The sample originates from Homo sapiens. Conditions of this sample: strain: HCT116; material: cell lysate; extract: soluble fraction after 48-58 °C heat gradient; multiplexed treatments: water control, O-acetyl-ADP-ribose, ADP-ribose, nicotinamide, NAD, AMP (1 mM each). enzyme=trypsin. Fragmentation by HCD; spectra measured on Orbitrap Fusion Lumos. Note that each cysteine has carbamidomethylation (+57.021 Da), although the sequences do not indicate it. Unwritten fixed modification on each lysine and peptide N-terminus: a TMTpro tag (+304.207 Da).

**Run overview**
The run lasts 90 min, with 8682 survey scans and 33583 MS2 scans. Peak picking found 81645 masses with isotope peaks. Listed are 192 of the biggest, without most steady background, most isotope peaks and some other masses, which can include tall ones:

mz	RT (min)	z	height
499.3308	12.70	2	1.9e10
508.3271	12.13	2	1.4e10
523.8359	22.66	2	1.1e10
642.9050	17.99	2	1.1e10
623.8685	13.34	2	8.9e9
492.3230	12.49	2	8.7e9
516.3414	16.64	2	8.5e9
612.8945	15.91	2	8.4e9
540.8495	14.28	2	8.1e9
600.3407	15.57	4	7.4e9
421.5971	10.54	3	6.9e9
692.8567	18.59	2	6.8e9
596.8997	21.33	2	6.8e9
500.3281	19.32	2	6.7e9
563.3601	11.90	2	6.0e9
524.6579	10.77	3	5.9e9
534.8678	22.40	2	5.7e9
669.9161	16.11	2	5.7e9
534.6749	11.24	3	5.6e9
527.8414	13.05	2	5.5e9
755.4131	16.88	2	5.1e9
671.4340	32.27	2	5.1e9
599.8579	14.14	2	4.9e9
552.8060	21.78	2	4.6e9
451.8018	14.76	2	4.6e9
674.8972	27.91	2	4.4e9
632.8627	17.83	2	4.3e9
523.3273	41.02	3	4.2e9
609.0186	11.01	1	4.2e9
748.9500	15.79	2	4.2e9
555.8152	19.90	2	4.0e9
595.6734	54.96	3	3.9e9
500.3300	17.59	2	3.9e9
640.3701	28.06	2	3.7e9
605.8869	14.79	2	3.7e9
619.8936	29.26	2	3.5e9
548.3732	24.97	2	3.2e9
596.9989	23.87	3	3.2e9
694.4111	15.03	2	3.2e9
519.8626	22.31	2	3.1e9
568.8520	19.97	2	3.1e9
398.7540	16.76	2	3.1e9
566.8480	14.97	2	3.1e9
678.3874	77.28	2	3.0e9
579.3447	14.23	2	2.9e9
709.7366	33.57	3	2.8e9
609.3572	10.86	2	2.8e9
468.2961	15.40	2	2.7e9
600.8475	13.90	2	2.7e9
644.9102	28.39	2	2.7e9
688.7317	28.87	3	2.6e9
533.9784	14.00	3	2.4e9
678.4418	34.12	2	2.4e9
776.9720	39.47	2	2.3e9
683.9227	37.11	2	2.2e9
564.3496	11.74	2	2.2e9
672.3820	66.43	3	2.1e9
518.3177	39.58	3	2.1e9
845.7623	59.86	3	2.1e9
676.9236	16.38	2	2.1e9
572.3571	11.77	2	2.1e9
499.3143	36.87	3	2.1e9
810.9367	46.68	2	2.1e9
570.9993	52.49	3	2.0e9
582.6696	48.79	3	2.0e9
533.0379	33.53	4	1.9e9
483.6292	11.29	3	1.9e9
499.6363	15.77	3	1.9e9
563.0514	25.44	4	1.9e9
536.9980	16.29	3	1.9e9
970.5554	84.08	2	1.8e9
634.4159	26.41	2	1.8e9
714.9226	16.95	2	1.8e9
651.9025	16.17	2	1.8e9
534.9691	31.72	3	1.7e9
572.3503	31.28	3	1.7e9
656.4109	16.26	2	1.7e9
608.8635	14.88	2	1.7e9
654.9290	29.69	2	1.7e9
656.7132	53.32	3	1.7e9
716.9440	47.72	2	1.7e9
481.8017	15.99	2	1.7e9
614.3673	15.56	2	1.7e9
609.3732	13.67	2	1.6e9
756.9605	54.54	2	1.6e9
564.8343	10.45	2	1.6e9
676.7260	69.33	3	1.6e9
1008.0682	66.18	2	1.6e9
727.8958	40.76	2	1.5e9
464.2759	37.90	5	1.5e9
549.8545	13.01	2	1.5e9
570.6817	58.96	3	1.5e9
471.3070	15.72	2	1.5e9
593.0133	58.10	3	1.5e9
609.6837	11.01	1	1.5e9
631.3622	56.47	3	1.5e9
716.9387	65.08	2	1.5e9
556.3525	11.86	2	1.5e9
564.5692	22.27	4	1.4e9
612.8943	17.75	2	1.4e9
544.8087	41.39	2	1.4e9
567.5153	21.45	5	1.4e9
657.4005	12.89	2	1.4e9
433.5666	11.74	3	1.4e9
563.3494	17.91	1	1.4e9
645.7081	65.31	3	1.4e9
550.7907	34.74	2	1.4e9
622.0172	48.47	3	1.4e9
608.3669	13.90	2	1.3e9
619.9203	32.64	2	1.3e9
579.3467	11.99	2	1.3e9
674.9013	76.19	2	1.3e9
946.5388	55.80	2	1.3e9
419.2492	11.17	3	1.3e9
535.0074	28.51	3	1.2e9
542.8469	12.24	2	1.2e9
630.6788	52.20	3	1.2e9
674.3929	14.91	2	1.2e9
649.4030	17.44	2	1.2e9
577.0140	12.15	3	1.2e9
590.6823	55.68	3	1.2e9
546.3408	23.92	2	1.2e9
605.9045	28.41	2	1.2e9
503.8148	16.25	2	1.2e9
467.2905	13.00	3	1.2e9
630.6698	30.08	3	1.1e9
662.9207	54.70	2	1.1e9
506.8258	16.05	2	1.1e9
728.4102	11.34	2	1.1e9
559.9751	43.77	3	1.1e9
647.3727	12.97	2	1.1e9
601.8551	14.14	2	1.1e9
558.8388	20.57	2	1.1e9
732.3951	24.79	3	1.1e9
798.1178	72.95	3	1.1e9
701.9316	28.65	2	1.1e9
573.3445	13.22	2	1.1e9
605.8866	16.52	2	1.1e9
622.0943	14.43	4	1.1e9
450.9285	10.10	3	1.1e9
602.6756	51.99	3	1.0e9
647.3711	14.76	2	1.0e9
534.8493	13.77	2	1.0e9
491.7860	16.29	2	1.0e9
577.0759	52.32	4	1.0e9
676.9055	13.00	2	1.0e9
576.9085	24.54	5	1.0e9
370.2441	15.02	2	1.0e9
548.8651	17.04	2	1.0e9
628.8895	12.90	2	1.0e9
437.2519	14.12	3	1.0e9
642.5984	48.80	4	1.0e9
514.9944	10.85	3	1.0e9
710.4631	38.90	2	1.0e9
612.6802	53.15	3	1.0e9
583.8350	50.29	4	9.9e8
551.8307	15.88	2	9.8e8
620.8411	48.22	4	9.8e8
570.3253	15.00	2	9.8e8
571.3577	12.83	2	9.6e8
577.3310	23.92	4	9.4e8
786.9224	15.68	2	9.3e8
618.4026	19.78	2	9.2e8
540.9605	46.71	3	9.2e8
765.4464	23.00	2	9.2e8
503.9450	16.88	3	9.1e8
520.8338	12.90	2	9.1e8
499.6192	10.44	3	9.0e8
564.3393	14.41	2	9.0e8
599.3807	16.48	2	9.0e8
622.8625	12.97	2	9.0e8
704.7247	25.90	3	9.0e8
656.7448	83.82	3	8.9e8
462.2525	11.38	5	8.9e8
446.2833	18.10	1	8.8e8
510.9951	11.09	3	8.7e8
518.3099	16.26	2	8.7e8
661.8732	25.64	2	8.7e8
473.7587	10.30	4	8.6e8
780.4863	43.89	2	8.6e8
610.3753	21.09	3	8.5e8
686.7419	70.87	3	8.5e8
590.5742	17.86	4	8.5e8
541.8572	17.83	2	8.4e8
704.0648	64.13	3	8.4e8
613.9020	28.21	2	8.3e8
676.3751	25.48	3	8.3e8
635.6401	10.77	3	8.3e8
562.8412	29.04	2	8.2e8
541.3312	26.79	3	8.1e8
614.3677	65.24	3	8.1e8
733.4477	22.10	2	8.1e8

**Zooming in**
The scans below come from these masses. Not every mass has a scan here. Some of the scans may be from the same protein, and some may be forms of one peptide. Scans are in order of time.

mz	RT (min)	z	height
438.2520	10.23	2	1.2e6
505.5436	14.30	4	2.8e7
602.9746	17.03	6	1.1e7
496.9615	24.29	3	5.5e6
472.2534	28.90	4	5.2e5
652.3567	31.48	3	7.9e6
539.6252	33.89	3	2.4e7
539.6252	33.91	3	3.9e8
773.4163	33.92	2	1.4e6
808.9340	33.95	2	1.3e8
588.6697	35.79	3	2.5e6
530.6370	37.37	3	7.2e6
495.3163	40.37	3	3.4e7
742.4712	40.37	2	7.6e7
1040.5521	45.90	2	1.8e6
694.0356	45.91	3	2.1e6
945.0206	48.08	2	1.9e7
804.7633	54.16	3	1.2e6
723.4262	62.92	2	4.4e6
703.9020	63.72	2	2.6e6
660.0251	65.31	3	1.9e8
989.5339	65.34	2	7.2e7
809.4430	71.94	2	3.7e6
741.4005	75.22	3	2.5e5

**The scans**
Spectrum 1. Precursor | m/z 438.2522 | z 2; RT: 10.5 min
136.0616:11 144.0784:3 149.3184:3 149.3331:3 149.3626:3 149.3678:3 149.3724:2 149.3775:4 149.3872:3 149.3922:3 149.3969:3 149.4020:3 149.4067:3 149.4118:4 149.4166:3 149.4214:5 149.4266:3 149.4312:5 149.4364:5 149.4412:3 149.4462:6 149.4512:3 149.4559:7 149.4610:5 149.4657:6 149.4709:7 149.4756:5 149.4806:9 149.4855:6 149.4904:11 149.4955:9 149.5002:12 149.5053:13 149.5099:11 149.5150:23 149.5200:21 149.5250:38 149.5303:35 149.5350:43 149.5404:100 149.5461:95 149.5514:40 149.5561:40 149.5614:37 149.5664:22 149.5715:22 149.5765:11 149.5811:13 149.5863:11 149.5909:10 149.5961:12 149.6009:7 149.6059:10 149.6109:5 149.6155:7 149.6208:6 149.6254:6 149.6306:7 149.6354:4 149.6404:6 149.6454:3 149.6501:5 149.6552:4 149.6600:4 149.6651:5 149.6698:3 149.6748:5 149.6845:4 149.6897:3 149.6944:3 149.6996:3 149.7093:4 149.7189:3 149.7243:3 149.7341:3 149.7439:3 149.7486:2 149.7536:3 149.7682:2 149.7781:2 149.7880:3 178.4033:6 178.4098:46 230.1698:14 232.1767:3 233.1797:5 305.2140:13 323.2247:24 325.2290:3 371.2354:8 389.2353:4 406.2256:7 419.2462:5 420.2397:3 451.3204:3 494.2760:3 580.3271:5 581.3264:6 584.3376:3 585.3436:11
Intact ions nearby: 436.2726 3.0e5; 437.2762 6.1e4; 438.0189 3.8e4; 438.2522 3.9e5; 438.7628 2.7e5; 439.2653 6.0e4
Fragment annotation: no ion series assigned
Putative peptide: no reliable match

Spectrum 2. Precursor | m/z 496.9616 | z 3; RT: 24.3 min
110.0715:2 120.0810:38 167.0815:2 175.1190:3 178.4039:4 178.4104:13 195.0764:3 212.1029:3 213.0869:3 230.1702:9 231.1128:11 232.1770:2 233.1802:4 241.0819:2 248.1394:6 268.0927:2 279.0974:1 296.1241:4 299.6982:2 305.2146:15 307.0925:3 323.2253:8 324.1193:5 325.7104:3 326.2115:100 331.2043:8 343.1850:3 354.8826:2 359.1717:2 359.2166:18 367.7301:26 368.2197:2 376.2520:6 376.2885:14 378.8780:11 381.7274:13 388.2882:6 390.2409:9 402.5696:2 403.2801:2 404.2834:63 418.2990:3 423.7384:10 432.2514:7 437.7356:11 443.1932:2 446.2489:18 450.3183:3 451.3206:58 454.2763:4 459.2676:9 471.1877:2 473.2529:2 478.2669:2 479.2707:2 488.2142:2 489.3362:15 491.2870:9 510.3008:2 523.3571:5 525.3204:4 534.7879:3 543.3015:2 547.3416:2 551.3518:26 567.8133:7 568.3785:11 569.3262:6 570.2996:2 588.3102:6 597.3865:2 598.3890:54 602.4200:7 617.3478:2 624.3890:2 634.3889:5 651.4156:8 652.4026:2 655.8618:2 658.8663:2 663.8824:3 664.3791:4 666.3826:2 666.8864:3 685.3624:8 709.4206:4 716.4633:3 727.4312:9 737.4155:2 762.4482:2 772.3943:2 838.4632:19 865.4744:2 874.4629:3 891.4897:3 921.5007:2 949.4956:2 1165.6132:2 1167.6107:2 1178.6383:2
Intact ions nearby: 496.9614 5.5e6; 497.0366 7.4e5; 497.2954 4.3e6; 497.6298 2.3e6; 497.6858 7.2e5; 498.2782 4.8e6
Fragment annotation:
- 175.1190: y1
- 459.2676: y5
- 588.3102: y6
- 685.3624: y7
- 343.1850: y7++
- 772.3943: y8
- 376.2520: b1
- 489.3362: b2
- 602.4200: b3
- 716.4633: b4
- 570.2996: y6-H2O
- 305.2146: tag ion
Putative peptide: ALINSPEGAVGR with an M+1 precursor
How sure: 85%
Protein: Deoxyribonuclease-2-alpha (DNASE2, O00115)

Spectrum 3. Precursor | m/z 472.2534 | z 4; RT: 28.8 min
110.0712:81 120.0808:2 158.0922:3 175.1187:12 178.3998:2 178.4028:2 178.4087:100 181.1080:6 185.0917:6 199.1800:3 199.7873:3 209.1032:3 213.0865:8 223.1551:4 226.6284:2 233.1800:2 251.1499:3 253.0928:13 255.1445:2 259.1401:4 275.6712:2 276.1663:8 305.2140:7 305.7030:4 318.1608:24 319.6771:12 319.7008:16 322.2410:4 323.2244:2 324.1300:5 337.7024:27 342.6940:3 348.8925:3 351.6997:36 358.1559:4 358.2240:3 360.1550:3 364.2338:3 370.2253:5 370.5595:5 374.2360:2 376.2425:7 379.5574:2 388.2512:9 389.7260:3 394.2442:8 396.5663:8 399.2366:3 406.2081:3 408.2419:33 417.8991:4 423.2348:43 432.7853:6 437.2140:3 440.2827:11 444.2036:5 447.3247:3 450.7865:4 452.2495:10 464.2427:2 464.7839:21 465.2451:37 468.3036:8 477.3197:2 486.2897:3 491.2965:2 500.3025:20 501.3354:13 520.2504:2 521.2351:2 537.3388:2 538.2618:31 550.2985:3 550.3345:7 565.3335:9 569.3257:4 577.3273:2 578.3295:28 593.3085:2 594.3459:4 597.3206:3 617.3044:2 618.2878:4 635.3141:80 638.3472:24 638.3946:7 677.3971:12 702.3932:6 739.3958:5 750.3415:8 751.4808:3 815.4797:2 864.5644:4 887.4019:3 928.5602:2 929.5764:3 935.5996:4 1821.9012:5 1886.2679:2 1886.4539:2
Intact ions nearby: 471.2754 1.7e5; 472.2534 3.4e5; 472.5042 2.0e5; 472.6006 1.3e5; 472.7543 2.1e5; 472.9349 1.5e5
Fragment annotation:
- 175.1187: y1
- 276.1663: y2
- 423.2348: y3
- 538.2618: y4
- 635.3141: y5
- 318.1608: y5++
- 750.3415: y6
- 887.4019: y7
- 444.2036: y7++
- 452.2495: b1
- 565.3335: b2
- 702.3932: b3
- 351.6997: b3++
- 815.4797: b4
- 408.2419: b4++
- 928.5602: b5
- 464.7839: b5++
- 500.3025: b6++
- 379.5574: b7+++
- 417.8991: b8+++
- 158.0922: y1-NH3
- 259.1401: y2-NH3
- 406.2081: y3-NH3
- 520.2504: y4-H2O
- 521.2351: y4-NH3
- 617.3044: y5-H2O
- 618.2878: y5-NH3
- 501.3354: b2-CH4SO
- 638.3946: b3-CH4SO
- 342.6940: b3-H2O++
- 751.4808: b4-CH4SO
- 399.2366: b4-H2O++
- 864.5644: b5-CH4SO
- 935.5996: b6-CH4SO
- 491.2965: b6-H2O++
- 537.3388: a2
- 181.1080: internal AH-CO
- 185.0917: internal DP-CO
- 209.1032: internal AH
- 213.0865: internal DP
- 223.1551: internal IH-CO
- 251.1499: internal IH
- 253.0928: internal HD
- 324.1300: internal AHD
- 360.1550: internal PDF
- 364.2338: internal IHL
- 437.2140: internal LAHD
- 477.3197: internal IHLL
- 110.0712: Imm-H
- 120.0808: Imm-F
- 305.2140: tag ion
Putative peptide: M(ox)IHLLAHDPDFTR
How sure: 99%
Protein: Sister chromatid cohesion protein PDS5 homolog A (PDS5A, Q29RF7)

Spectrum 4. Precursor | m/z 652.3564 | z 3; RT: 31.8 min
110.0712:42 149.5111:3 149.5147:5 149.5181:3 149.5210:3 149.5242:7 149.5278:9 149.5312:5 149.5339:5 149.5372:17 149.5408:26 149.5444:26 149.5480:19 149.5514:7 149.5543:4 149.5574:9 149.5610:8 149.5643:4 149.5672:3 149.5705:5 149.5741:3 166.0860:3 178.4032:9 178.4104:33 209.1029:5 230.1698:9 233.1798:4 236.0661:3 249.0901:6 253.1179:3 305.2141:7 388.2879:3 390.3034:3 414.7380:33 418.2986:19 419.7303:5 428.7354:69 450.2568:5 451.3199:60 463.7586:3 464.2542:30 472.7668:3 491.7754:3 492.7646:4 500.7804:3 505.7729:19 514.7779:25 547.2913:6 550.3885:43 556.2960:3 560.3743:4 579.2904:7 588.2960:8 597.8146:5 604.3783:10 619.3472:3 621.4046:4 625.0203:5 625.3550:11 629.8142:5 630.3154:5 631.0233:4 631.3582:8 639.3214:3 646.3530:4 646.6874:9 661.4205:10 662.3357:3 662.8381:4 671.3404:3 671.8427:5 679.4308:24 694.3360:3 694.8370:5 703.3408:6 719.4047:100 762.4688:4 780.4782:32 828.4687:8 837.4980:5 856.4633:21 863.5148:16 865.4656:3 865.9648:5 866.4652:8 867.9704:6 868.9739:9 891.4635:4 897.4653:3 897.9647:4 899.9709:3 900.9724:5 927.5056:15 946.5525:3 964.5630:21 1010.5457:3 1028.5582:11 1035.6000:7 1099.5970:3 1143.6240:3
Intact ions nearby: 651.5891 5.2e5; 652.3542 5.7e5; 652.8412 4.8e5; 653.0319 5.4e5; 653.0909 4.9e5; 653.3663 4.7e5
Fragment annotation:
- 451.3199: y1
- 550.3885: y2
- 679.4308: y3
- 780.4782: y4
- 1099.5970: y7
- 418.2986: b1
- 604.3783: b2
- 719.4047: b3
- 856.4633: b4
- 428.7354: b4++
- 927.5056: b5
- 464.2542: b5++
- 1028.5582: b6
- 514.7779: b6++
- 588.2960: b7++
- 703.3408: b9++
- 661.4205: y3-H2O
- 762.4688: y4-H2O
- 863.5148: y5-CH4SO
- 964.5630: y6-CH4SO
- 1035.6000: y7-CH4SO
- 419.7303: b4-H2O++
- 1010.5457: b6-H2O
- 505.7729: b6-H2O++
- 579.2904: b7-H2O++
- 629.8142: b8-H2O++
- 694.3360: b9-H2O++
- 390.3034: a1
- 828.4687: a4
- 631.0233: prec-CH4SO+++
- 646.3530: prec-H2O+++
- 646.6874: prec-NH3+++
- 209.1029: internal HA
- 249.0901: internal TM(ox)
- 110.0712: Imm-H
- 305.2141: tag ion
- 630.3154: b8-H2O++ isotope
- 631.3582: prec-CH4SO+++ isotope
- 694.8370: b9-H2O++ isotope
Putative peptide: LWDHATM(ox)TEVK
How sure: 99%
Protein: Serine-threonine kinase receptor-associated protein (STRAP, Q9Y3F4)

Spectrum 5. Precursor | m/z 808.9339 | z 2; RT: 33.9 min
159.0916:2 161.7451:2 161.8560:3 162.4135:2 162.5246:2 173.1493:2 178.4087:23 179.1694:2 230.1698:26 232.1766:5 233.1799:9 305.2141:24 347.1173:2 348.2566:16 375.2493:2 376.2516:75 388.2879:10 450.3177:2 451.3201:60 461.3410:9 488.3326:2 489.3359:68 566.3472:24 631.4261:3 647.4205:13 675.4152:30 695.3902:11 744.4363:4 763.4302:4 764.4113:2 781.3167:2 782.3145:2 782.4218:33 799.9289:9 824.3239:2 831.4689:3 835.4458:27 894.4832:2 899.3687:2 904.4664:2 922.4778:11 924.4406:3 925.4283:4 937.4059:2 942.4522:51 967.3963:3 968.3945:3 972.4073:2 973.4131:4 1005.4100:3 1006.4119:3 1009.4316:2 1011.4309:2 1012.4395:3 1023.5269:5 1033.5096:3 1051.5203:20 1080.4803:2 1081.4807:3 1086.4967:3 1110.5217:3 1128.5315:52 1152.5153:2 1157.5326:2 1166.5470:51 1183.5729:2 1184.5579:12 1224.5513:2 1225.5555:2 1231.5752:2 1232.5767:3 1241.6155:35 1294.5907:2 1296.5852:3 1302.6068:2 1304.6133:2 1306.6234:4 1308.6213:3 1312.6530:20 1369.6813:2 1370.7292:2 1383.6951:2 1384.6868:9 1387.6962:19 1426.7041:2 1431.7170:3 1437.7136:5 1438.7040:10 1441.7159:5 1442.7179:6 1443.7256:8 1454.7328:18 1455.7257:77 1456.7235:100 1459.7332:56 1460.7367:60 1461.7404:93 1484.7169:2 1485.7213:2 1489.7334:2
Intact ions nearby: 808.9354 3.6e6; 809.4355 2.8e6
Fragment annotation:
- 451.3201: y1
- 566.3472: y2
- 695.3902: y3
- 782.4218: y4
- 942.4522: y5
- 1128.5315: y6
- 1241.6155: y7
- 376.2516: b1
- 489.3359: b2
- 675.4152: b3
- 835.4458: b4
- 922.4778: b5
- 1051.5203: b6
- 1166.5470: b7
- 764.4113: y4-H2O
- 924.4406: y5-H2O
- 925.4283: y5-NH3
- 1110.5217: y6-H2O
- 904.4664: b5-H2O
- 1033.5096: b6-H2O
- 348.2566: a1
- 461.3410: a2
- 647.4205: a3
- 894.4832: a5
- 1023.5269: a6
- 799.9289: prec-H2O++
- 347.1173: internal WC
- 159.0916: Imm-W
- 305.2141: tag ion
Putative peptide: ALWCSEDK
How sure: 99%
Protein: Serine-threonine kinase receptor-associated protein (STRAP, Q9Y3F4)

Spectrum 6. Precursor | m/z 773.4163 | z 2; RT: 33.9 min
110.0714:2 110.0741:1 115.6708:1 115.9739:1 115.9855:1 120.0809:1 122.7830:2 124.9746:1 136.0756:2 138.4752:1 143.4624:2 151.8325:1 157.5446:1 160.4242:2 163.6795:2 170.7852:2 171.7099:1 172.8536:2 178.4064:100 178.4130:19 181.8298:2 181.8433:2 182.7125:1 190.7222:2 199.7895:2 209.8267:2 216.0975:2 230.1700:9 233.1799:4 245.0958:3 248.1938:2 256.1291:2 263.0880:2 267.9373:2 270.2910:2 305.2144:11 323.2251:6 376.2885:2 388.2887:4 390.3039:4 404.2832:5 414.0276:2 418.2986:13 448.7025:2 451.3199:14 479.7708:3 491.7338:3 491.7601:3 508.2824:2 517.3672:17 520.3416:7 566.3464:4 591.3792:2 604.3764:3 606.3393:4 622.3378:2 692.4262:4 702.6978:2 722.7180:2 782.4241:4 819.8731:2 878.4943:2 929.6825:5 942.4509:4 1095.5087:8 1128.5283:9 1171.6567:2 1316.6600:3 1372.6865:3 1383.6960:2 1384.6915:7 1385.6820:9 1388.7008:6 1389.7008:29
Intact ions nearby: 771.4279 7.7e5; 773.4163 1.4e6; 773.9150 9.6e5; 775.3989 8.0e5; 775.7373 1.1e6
Compared with scan 5, this peptide measures about 71.04 Da lighter. The peaks in common include that scan's y1, y2, y4, y5 and y6. Shifted by that mass: that scan's b2 to 418.2986 (b1 here), b3 to 604.3764 (b2 here), b7 to 1095.5087 (b6 here).
Fragment annotation:
- 451.3199: y1
- 566.3464: y2
- 782.4241: y4
- 942.4509: y5
- 1128.5283: y6
- 418.2986: b1
- 604.3764: b2
- 1095.5087: b6
- 390.3039: a1
- 305.2144: tag ion
Putative peptide: LWCSEDK
How sure: 98%
Protein: Serine-threonine kinase receptor-associated protein (STRAP, Q9Y3F4)

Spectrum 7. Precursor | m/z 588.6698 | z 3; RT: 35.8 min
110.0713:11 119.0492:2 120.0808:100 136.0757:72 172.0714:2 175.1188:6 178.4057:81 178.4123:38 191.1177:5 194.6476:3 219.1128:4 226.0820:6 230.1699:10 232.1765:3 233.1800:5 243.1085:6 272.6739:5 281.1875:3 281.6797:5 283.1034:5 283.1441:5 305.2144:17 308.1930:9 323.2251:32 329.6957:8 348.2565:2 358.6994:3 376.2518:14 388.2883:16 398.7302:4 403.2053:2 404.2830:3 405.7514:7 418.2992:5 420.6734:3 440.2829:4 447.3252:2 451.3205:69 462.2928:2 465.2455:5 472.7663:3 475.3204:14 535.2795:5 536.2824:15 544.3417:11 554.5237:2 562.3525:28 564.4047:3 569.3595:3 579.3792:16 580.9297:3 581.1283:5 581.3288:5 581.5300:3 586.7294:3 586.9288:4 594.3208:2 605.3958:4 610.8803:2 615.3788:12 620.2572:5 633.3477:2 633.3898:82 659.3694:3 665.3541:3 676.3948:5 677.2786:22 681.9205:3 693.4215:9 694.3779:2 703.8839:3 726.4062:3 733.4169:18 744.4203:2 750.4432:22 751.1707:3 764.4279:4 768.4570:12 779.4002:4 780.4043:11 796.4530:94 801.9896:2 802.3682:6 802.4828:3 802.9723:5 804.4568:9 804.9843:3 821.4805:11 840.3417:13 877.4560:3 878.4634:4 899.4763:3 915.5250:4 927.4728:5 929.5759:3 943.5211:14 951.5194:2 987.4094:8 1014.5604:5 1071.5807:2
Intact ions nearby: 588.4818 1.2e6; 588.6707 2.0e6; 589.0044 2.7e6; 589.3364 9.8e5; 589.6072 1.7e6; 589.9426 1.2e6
Fragment annotation:
- 451.3205: y1
- 579.3792: y2
- 693.4215: y3
- 750.4432: y4
- 821.4805: y5
- 376.2518: b1
- 475.3204: b2
- 562.3525: b3
- 633.3898: b4
- 796.4530: b5
- 943.5211: b6
- 1014.5604: b7
- 1071.5807: b8
- 281.6797: y2-NH3++
- 676.3948: y3-NH3
- 733.4169: y4-NH3
- 804.4568: y5-NH3
- 951.5194: y6-NH3
- 544.3417: b3-H2O
- 615.3788: b4-H2O
- 348.2565: a1
- 447.3252: a2
- 605.3958: a4
- 768.4570: a5
- 915.5250: a6
- 172.0714: internal GN
- 191.1177: internal FA-CO
- 219.1128: internal FA
- 243.1085: internal NQ
- 120.0808: Imm-F
- 136.0757: Imm-Y
- 305.2144: tag ion
Putative peptide: AVSAYFAGNQK
How sure: 99%
Protein: Arfaptin-2 (ARFIP2, P53365)

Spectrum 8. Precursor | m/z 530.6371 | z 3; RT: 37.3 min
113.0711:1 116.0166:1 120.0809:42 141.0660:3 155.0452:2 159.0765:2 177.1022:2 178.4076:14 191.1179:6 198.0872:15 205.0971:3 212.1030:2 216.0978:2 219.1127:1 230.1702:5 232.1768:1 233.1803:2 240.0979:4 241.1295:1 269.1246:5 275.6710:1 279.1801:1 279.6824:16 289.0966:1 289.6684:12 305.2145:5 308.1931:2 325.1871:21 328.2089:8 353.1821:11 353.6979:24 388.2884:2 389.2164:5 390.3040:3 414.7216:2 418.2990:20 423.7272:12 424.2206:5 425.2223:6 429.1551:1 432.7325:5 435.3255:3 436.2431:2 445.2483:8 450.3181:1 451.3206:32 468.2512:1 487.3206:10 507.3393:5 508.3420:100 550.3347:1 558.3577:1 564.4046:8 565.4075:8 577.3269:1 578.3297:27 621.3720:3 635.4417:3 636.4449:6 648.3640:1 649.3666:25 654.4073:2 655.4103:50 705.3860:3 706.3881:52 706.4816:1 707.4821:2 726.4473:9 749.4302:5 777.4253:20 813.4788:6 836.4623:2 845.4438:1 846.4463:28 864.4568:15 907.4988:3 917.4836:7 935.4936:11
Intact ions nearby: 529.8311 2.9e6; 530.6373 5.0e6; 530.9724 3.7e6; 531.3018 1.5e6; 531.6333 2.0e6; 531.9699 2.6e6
Fragment annotation:
- 451.3206: y1
- 508.3420: y2
- 655.4103: y3
- 328.2089: y3++
- 726.4473: y4
- 813.4788: y5
- 418.2990: b1
- 578.3297: b2
- 649.3666: b3
- 706.3881: b4
- 777.4253: b5
- 864.4568: b6
- 935.4936: b7
- 846.4463: b6-H2O
- 917.4836: b7-H2O
- 390.3040: a1
- 550.3347: a2
- 621.3720: a3
- 749.4302: a5
- 836.4623: a6
- 907.4988: a7
- 141.0660: internal AS-H2O
- 159.0765: internal AS
- 177.1022: internal FG-CO
- 191.1179: internal AF-CO
- 198.0872: internal GAS-H2O
- 205.0971: internal FG
- 216.0978: internal GAS
- 219.1127: internal AF
- 289.0966: internal CAG
- 120.0809: Imm-F
- 305.2145: tag ion
Putative peptide: ICAGASAFGK
How sure: 99%
Protein: Electron transfer flavoprotein subunit alpha, mitochondrial (ETFA, P13804)

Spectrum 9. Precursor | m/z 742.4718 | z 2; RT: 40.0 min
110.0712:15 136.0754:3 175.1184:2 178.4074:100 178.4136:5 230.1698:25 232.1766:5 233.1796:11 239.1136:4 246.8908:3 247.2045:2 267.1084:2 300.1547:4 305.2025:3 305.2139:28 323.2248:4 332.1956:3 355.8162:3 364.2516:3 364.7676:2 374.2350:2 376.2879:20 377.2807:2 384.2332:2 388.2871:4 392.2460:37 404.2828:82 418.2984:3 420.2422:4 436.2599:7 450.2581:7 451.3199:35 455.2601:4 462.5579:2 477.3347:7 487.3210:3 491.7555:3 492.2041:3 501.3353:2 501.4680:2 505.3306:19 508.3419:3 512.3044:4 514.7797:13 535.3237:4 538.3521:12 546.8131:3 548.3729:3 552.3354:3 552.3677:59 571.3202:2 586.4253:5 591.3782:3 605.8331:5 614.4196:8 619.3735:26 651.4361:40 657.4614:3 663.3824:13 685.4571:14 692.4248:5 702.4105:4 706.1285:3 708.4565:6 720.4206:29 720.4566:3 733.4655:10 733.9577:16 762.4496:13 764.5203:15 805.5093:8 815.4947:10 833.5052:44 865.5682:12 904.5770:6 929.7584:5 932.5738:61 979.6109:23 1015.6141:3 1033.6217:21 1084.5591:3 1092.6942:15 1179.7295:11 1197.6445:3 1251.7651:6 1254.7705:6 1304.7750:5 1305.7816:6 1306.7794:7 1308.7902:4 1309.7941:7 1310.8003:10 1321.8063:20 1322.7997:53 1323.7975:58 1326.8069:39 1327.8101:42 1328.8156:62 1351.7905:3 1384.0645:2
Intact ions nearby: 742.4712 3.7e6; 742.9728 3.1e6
Fragment annotation:
- 451.3199: y1
- 552.3677: y2
- 651.4361: y3
- 764.5203: y4
- 865.5682: y5
- 979.6109: y6
- 1092.6942: y7
- 392.2460: b1
- 505.3306: b2
- 619.3735: b3
- 720.4206: b4
- 833.5052: b5
- 932.5738: b6
- 1033.6217: b7
- 487.3210: b2-H2O
- 702.4105: b4-H2O
- 815.4947: b5-H2O
- 1015.6141: b7-H2O
- 364.2516: a1
- 477.3347: a2
- 591.3782: a3
- 692.4248: a4
- 805.5093: a5
- 904.5770: a6
- 733.4655: prec-H2O++
- 733.9577: prec-NH3++
- 305.2139: tag ion
Putative peptide: SINTLVTK
How sure: 99%
Protein: Arfaptin-2 (ARFIP2, P53365)

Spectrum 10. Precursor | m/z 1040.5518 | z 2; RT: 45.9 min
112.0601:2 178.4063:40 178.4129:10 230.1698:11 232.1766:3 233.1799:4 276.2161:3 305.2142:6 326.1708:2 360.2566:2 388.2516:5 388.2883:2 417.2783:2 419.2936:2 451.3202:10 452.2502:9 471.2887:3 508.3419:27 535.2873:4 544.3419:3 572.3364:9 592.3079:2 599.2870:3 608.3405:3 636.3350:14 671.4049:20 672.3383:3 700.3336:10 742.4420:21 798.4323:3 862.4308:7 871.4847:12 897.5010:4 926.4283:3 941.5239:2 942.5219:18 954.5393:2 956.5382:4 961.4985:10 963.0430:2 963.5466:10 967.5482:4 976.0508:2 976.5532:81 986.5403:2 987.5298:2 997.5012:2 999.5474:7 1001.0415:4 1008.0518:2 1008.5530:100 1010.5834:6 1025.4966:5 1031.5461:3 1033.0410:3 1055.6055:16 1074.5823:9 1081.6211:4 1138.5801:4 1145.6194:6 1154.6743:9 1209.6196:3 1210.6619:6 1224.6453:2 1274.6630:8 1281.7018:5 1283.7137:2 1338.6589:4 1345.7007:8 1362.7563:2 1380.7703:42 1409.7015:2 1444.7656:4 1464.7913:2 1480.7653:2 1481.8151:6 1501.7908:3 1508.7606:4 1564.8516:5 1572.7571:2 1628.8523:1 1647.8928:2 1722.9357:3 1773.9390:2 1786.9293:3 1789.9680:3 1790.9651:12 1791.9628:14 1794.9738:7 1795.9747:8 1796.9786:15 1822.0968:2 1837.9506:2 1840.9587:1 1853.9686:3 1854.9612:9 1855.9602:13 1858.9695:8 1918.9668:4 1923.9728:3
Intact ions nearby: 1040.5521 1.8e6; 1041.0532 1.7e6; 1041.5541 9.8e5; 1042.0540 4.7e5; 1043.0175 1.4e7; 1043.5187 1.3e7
Fragment annotation:
- 451.3202: y1
- 508.3419: y2
- 671.4049: y3
- 742.4420: y4
- 871.4847: y5
- 942.5219: y6
- 1055.6055: y7
- 1154.6743: y8
- 1283.7137: y9
- 1380.7703: y10
- 1481.8151: y11
- 1628.8523: y12
- 452.2502: b1
- 599.2870: b2
- 700.3336: b3
- 926.4283: b5
- 1025.4966: b6
- 1138.5801: b7
- 1209.6196: b8
- 1338.6589: b9
- 1409.7015: b10
- 1572.7571: b11
- 1362.7563: y10-H2O
- 1464.7913: y11-NH3
- 1564.8516: y12-CH4SO
- 535.2873: b2-CH4SO
- 636.3350: b3-CH4SO
- 862.4308: b5-CH4SO
- 961.4985: b6-CH4SO
- 1074.5823: b7-CH4SO
- 1145.6194: b8-CH4SO
- 1274.6630: b9-CH4SO
- 1345.7007: b10-CH4SO
- 1508.7606: b11-CH4SO
- 672.3383: a3
- 997.5012: a6
- 1008.5530: prec-CH4SO++
- 1031.5461: prec-H2O++
- 326.1708: internal PEV
- 305.2142: tag ion
Putative peptide: M(ox)M(ox)TPEVLAEAYGK
How sure: 99%
Protein: 5'-nucleotidase domain-containing protein 1 (NT5DC1, Q5TFE4)

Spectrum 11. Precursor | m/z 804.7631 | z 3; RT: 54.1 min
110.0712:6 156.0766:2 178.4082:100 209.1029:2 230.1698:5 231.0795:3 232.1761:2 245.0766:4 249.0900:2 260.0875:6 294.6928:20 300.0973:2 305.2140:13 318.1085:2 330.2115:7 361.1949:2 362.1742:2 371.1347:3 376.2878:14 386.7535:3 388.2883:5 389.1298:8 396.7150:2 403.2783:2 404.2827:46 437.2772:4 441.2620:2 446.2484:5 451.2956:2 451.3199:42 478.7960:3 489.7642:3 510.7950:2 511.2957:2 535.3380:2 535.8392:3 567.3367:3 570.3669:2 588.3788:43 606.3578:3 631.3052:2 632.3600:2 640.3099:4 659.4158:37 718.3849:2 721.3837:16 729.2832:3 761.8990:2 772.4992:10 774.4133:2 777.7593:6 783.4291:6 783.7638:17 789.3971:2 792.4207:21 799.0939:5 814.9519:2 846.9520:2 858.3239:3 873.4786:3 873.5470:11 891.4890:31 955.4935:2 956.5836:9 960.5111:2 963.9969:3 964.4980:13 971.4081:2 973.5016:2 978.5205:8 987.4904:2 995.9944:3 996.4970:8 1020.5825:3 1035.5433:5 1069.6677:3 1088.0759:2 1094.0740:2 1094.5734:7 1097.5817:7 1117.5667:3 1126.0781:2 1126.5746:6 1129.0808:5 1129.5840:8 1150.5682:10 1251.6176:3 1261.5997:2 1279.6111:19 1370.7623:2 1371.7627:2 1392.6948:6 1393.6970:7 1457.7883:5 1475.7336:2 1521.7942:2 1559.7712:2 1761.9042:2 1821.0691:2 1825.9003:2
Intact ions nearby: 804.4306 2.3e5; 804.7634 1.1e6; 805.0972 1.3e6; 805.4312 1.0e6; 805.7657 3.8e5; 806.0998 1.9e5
Fragment annotation:
- 451.3199: y1
- 588.3788: y2
- 294.6928: y2++
- 659.4158: y3
- 330.2115: y3++
- 772.4992: y4
- 386.7535: y4++
- 873.5470: y5
- 437.2772: y5++
- 1020.5825: y6
- 510.7950: y6++
- 567.3367: y7++
- 1521.7942: y11
- 404.2827: b1
- 606.3578: b2
- 721.3837: b3
- 792.4207: b4
- 891.4890: b5
- 978.5205: b6
- 1035.5433: b7
- 1150.5682: b8
- 1279.6111: b9
- 1392.6948: b10
- 570.3669: y2-H2O
- 956.5836: y6-CH4SO
- 478.7960: y6-CH4SO++
- 1069.6677: y7-CH4SO
- 535.3380: y7-CH4SO++
- 1370.7623: y10-CH4SO
- 1457.7883: y11-CH4SO
- 995.9944: y15-H2O++
- 996.4970: y15-NH3++
- 774.4133: b4-H2O
- 873.4786: b5-H2O
- 960.5111: b6-H2O
- 1261.5997: b9-H2O
- 1475.7336: b11-CH4SO
- 376.2878: a1
- 1251.6176: a9
- 783.4291: prec-CH4SO+++
- 799.0939: prec-NH3+++
- 209.1029: internal AH
- 231.0795: internal M(ox)T-H2O
- 245.0766: internal DE
- 249.0900: internal M(ox)T
- 260.0875: internal SGD
- 318.1085: internal W(ox)D
- 362.1742: internal LM(ox)T
- 389.1298: internal SGDE
- 110.0712: Imm-H
- 305.2140: tag ion
- 511.2957: y6++ isotope
- 535.8392: y7-CH4SO++ isotope
- 783.7638: prec-CH4SO+++ isotope
- 1371.7627: y10-CH4SO isotope
- 1393.6970: b10 isotope
Putative peptide: VW(ox)DAVSGDELM(ox)TLAHK
How sure: 90%
Protein: Serine-threonine kinase receptor-associated protein (STRAP, Q9Y3F4)

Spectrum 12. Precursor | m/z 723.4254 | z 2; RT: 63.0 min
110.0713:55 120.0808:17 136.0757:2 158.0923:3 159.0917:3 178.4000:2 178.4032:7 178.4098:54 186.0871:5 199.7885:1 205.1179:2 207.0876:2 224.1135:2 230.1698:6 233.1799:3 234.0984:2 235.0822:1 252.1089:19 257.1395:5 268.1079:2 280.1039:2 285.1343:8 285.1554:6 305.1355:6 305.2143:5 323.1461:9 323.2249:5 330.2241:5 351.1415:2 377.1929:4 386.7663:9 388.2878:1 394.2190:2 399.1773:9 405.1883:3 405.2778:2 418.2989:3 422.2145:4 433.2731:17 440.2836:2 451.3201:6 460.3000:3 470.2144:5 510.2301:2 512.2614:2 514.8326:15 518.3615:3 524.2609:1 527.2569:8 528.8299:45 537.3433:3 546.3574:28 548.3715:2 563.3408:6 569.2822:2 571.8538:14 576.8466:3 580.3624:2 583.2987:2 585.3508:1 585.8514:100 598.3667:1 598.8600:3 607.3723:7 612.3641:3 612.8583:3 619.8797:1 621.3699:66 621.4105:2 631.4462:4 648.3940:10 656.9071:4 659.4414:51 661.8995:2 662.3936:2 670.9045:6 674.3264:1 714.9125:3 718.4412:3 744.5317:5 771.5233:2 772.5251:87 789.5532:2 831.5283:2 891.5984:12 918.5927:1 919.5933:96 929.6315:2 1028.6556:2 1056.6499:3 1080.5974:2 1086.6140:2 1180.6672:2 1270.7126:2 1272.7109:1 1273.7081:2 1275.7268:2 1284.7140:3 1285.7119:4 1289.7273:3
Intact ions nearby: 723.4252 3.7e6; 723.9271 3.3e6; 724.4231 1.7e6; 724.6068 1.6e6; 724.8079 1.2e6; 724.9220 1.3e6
Fragment annotation:
- 205.1179: y2
- 527.2569: y5
- 674.3264: y6
- 433.2731: b1
- 546.3574: b2
- 659.4414: b3
- 772.5251: b4
- 919.5933: b5
- 1056.6499: b6
- 528.8299: b6++
- 585.8514: b7++
- 621.3699: b8++
- 670.9045: b9++
- 510.2301: y5-NH3
- 576.8466: b7-H2O++
- 612.3641: b8-H2O++
- 612.8583: b8-NH3++
- 661.8995: b9-H2O++
- 662.3936: b9-NH3++
- 405.2778: a1
- 518.3615: a2
- 631.4462: a3
- 744.5317: a4
- 891.5984: a5
- 1028.6556: a6
- 714.9125: prec-NH3++
- 158.0923: internal NA-CO
- 186.0871: internal NA
- 224.1135: internal HN-CO
- 252.1089: internal HN
- 257.1395: internal FH-CO
- 285.1343: internal FH
- 285.1554: internal NAV
- 323.1461: internal HNA
- 399.1773: internal FHN
- 422.2145: internal HNAV
- 470.2144: internal FHNA
- 512.2614: internal LFHN
- 110.0713: Imm-H
- 120.0808: Imm-F
- 305.2143: tag ion
Putative peptide: QLLLFHNAVS
How sure: 99%
Protein: Arfaptin-2 (ARFIP2, P53365)

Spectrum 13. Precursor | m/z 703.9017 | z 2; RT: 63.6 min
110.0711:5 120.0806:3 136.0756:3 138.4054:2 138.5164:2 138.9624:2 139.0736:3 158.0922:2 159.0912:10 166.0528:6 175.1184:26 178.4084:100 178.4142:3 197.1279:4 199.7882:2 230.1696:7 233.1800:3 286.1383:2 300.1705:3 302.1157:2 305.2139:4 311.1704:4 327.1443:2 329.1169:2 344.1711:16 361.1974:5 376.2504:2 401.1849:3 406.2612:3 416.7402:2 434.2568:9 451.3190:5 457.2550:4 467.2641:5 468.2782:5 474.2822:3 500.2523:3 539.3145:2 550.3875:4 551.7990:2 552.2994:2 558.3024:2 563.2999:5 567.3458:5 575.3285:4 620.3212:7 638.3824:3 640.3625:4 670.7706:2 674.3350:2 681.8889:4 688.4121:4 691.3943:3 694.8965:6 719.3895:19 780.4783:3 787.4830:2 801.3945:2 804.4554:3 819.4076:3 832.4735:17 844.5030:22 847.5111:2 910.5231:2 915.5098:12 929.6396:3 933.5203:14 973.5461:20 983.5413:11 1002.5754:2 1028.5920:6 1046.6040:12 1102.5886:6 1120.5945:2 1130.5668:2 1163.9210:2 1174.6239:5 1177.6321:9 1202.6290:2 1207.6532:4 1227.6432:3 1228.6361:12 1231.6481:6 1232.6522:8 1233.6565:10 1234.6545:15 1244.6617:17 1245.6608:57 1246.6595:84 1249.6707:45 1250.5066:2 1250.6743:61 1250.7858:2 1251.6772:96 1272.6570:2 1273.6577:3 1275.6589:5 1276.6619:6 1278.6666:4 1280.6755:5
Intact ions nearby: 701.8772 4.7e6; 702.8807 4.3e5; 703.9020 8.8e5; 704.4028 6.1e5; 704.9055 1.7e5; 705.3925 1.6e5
Fragment annotation:
- 175.1184: y1
- 361.1974: y2
- 474.2822: y3
- 575.3285: y4
- 688.4121: y5
- 787.4830: y6
- 844.5030: y7
- 973.5461: y8
- 434.2568: b1
- 563.2999: b2
- 620.3212: b3
- 719.3895: b4
- 832.4735: b5
- 933.5203: b6
- 1046.6040: b7
- 158.0922: y1-NH3
- 344.1711: y2-NH3
- 457.2550: y3-NH3
- 558.3024: y4-NH3
- 915.5098: b6-H2O
- 1028.5920: b7-H2O
- 406.2612: a1
- 691.3943: a4
- 694.8965: prec-H2O++
- 286.1383: internal EGV
- 159.0912: Imm-W
- 305.2139: tag ion
Putative peptide: EEGVLTLWR
How sure: 99%
Protein: Mitochondrial 2-oxoglutarate/malate carrier protein (SLC25A11, Q02978)

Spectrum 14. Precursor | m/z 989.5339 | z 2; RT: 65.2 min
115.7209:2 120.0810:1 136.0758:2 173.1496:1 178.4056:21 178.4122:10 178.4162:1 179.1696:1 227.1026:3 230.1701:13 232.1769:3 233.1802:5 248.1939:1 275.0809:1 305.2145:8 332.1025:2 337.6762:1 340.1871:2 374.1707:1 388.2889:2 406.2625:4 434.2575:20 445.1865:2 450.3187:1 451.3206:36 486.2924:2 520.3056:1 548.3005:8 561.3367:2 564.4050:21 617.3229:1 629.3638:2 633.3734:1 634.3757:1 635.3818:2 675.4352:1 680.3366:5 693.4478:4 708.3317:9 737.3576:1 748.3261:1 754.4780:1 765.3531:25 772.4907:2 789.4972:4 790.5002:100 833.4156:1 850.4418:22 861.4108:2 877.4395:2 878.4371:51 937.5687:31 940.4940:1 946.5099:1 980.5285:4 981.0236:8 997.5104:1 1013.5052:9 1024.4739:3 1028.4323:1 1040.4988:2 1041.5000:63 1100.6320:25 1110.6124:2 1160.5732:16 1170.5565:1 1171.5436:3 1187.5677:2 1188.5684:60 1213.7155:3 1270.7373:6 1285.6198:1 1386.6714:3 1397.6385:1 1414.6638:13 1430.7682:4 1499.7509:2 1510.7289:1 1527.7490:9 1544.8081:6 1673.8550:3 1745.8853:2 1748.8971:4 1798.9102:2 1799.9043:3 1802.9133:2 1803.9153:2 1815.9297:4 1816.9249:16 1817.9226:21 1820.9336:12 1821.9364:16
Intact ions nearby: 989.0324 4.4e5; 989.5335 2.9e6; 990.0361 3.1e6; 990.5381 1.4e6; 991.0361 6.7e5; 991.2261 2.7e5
Fragment annotation:
- 451.3206: y1
- 564.4050: y2
- 693.4478: y3
- 790.5002: y4
- 937.5687: y5
- 1100.6320: y6
- 1213.7155: y7
- 1270.7373: y8
- 1430.7682: y9
- 1544.8081: y10
- 434.2575: b1
- 548.3005: b2
- 708.3317: b3
- 765.3531: b4
- 878.4371: b5
- 1041.5000: b6
- 1188.5684: b7
- 1285.6198: b8
- 1414.6638: b9
- 1527.7490: b10
- 675.4352: y3-H2O
- 772.4907: y4-H2O
- 748.3261: b4-NH3
- 861.4108: b5-NH3
- 1024.4739: b6-NH3
- 1170.5565: b7-H2O
- 1171.5436: b7-NH3
- 1397.6385: b9-NH3
- 1510.7289: b10-NH3
- 406.2625: a1
- 520.3056: a2
- 680.3366: a3
- 737.3576: a4
- 850.4418: a5
- 1013.5052: a6
- 1160.5732: a7
- 1386.6714: a9
- 1499.7509: a10
- 980.5285: prec-H2O++
- 981.0236: prec-NH3++
- 227.1026: internal PE
- 275.0809: internal NC
- 332.1025: internal NCG
- 340.1871: internal PEI
- 374.1707: internal FPE
- 445.1865: internal NCGI
- 120.0810: Imm-F
- 136.0758: Imm-Y
- 305.2145: tag ion
Putative peptide: ENCGIYFPEIK
How sure: 99%
Protein: 5'-nucleotidase domain-containing protein 1 (NT5DC1, Q5TFE4)

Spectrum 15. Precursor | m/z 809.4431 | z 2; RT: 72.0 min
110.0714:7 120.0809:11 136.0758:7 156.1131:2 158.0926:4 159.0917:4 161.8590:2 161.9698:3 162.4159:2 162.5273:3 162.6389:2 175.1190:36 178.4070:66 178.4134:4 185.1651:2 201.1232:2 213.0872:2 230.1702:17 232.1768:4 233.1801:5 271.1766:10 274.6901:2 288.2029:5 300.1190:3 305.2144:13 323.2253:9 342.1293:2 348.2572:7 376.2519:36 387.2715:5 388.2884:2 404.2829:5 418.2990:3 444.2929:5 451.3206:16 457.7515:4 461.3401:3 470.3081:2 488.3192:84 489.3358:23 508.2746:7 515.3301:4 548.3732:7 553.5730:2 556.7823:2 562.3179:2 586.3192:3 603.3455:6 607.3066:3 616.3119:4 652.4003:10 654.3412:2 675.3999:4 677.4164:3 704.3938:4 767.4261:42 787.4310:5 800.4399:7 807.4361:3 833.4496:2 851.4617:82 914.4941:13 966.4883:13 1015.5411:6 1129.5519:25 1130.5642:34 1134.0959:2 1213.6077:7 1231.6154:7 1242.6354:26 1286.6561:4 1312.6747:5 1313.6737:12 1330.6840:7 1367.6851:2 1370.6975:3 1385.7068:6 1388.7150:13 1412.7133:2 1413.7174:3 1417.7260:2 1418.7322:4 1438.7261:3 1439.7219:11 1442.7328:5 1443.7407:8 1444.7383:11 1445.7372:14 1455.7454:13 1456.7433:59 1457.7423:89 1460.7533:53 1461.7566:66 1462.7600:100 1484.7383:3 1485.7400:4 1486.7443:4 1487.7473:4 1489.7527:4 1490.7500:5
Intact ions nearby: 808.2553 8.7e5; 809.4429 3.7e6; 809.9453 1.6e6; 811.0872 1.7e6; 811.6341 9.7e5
Fragment annotation:
- 175.1190: y1
- 288.2029: y2
- 387.2715: y3
- 488.3192: y4
- 603.3455: y5
- 704.3938: y6
- 851.4617: y7
- 966.4883: y8
- 1129.5519: y9
- 1242.6354: y10
- 376.2519: b1
- 489.3358: b2
- 652.4003: b3
- 767.4261: b4
- 914.4941: b5
- 1015.5411: b6
- 1130.5642: b7
- 1231.6154: b8
- 1330.6840: b9
- 158.0926: y1-NH3
- 271.1766: y2-NH3
- 470.3081: y4-H2O
- 586.3192: y5-NH3
- 833.4496: y7-H2O
- 1213.6077: b8-H2O
- 1312.6747: b9-H2O
- 348.2572: a1
- 461.3401: a2
- 800.4399: prec-H2O++
- 201.1232: internal TV
- 120.0809: Imm-F
- 136.0758: Imm-Y
- 305.2144: tag ion
Putative peptide: AIYDFTDTVIR
How sure: 99%
Protein: [Pyruvate dehydrogenase (acetyl-transferring)] kinase isozyme 1, mitochondrial (PDK1, Q15118)

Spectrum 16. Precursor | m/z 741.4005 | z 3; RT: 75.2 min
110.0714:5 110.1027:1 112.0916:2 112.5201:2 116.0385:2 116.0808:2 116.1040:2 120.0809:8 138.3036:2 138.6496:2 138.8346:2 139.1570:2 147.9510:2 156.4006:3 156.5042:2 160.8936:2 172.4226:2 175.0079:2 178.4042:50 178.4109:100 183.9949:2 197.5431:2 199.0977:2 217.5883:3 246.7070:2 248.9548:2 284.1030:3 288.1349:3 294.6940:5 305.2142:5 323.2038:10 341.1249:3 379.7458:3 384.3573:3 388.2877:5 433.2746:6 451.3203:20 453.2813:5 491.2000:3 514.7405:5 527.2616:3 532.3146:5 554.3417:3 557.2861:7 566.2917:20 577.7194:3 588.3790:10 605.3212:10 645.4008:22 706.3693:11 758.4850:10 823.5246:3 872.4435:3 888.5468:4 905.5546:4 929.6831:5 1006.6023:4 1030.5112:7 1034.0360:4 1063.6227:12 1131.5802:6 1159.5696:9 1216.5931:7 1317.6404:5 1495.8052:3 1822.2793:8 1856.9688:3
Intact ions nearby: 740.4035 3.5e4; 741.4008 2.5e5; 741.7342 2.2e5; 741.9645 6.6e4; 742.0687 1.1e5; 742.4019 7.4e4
Fragment annotation:
- 451.3203: y1
- 588.3790: y2
- 294.6940: y2++
- 645.4008: y3
- 323.2038: y3++
- 758.4850: y4
- 379.7458: y4++
- 905.5546: y5
- 453.2813: y5++
- 1006.6023: y6
- 1063.6227: y7
- 532.3146: y7++
- 433.2746: b1
- 605.3212: b3
- 706.3693: b4
- 1159.5696: b8
- 1216.5931: b9
- 1317.6404: b10
- 1131.5802: a8
- 341.1249: internal GD(-h2o)W
- 110.0714: Imm-H
- 120.0809: Imm-F
- 305.2142: tag ion
Putative peptide: QGDTGD(-h2o)WIGTFLGHK
How sure: 80%
Protein: Serine-threonine kinase receptor-associated protein (STRAP, Q9Y3F4), if the peptide is right

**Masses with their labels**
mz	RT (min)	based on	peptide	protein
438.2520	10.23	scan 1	unassigned	-
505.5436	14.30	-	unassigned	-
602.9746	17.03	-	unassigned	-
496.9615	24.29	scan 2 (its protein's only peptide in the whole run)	ALINSPEGAVGR with an M+1 precursor	DNASE2 (rests on one peptide)
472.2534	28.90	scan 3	M(ox)IHLLAHDPDFTR	PDS5A
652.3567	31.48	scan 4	LWDHATM(ox)TEVK	STRAP
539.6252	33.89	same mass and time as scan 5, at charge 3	ALWCSEDK	STRAP
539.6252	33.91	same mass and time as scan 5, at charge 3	ALWCSEDK	STRAP
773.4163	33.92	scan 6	LWCSEDK	STRAP
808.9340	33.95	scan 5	ALWCSEDK	STRAP
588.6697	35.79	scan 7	AVSAYFAGNQK	ARFIP2
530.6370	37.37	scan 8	ICAGASAFGK	ETFA
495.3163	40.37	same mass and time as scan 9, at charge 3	SINTLVTK	ARFIP2
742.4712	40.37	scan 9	SINTLVTK	ARFIP2
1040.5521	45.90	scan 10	M(ox)M(ox)TPEVLAEAYGK	NT5DC1
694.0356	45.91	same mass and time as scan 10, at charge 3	M(ox)M(ox)TPEVLAEAYGK	NT5DC1
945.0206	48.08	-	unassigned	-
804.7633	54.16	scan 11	VW(ox)DAVSGDELM(ox)TLAHK	STRAP
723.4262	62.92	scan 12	QLLLFHNAVS	ARFIP2
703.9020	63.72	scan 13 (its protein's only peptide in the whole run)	EEGVLTLWR	SLC25A11 (rests on one peptide)
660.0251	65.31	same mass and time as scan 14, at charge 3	ENCGIYFPEIK	NT5DC1
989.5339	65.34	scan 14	ENCGIYFPEIK	NT5DC1
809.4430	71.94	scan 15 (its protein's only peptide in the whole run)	AIYDFTDTVIR	PDK1 (rests on one peptide)
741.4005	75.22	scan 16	QGDTGD(-h2o)WIGTFLGHK (uncertain)	STRAP, if the peptide is right

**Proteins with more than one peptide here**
- Scans 4, 5, 6 and 11: 4 peptides of Serine-threonine kinase receptor-associated protein (STRAP, Q9Y3F4). These scans cover residues 85-100, 149-156 and 168-178 of its 350 residues. Scan 16 may belong here too.
- Scans 7, 9 and 12: 3 peptides of Arfaptin-2 (ARFIP2, P53365). These scans cover residues 209-216 and 297-314 of its 341 residues.
- Scans 10 and 14: 2 peptides of 5'-nucleotidase domain-containing protein 1 (NT5DC1, Q5TFE4). These scans cover residues 93-105 and 177-187 of its 455 residues.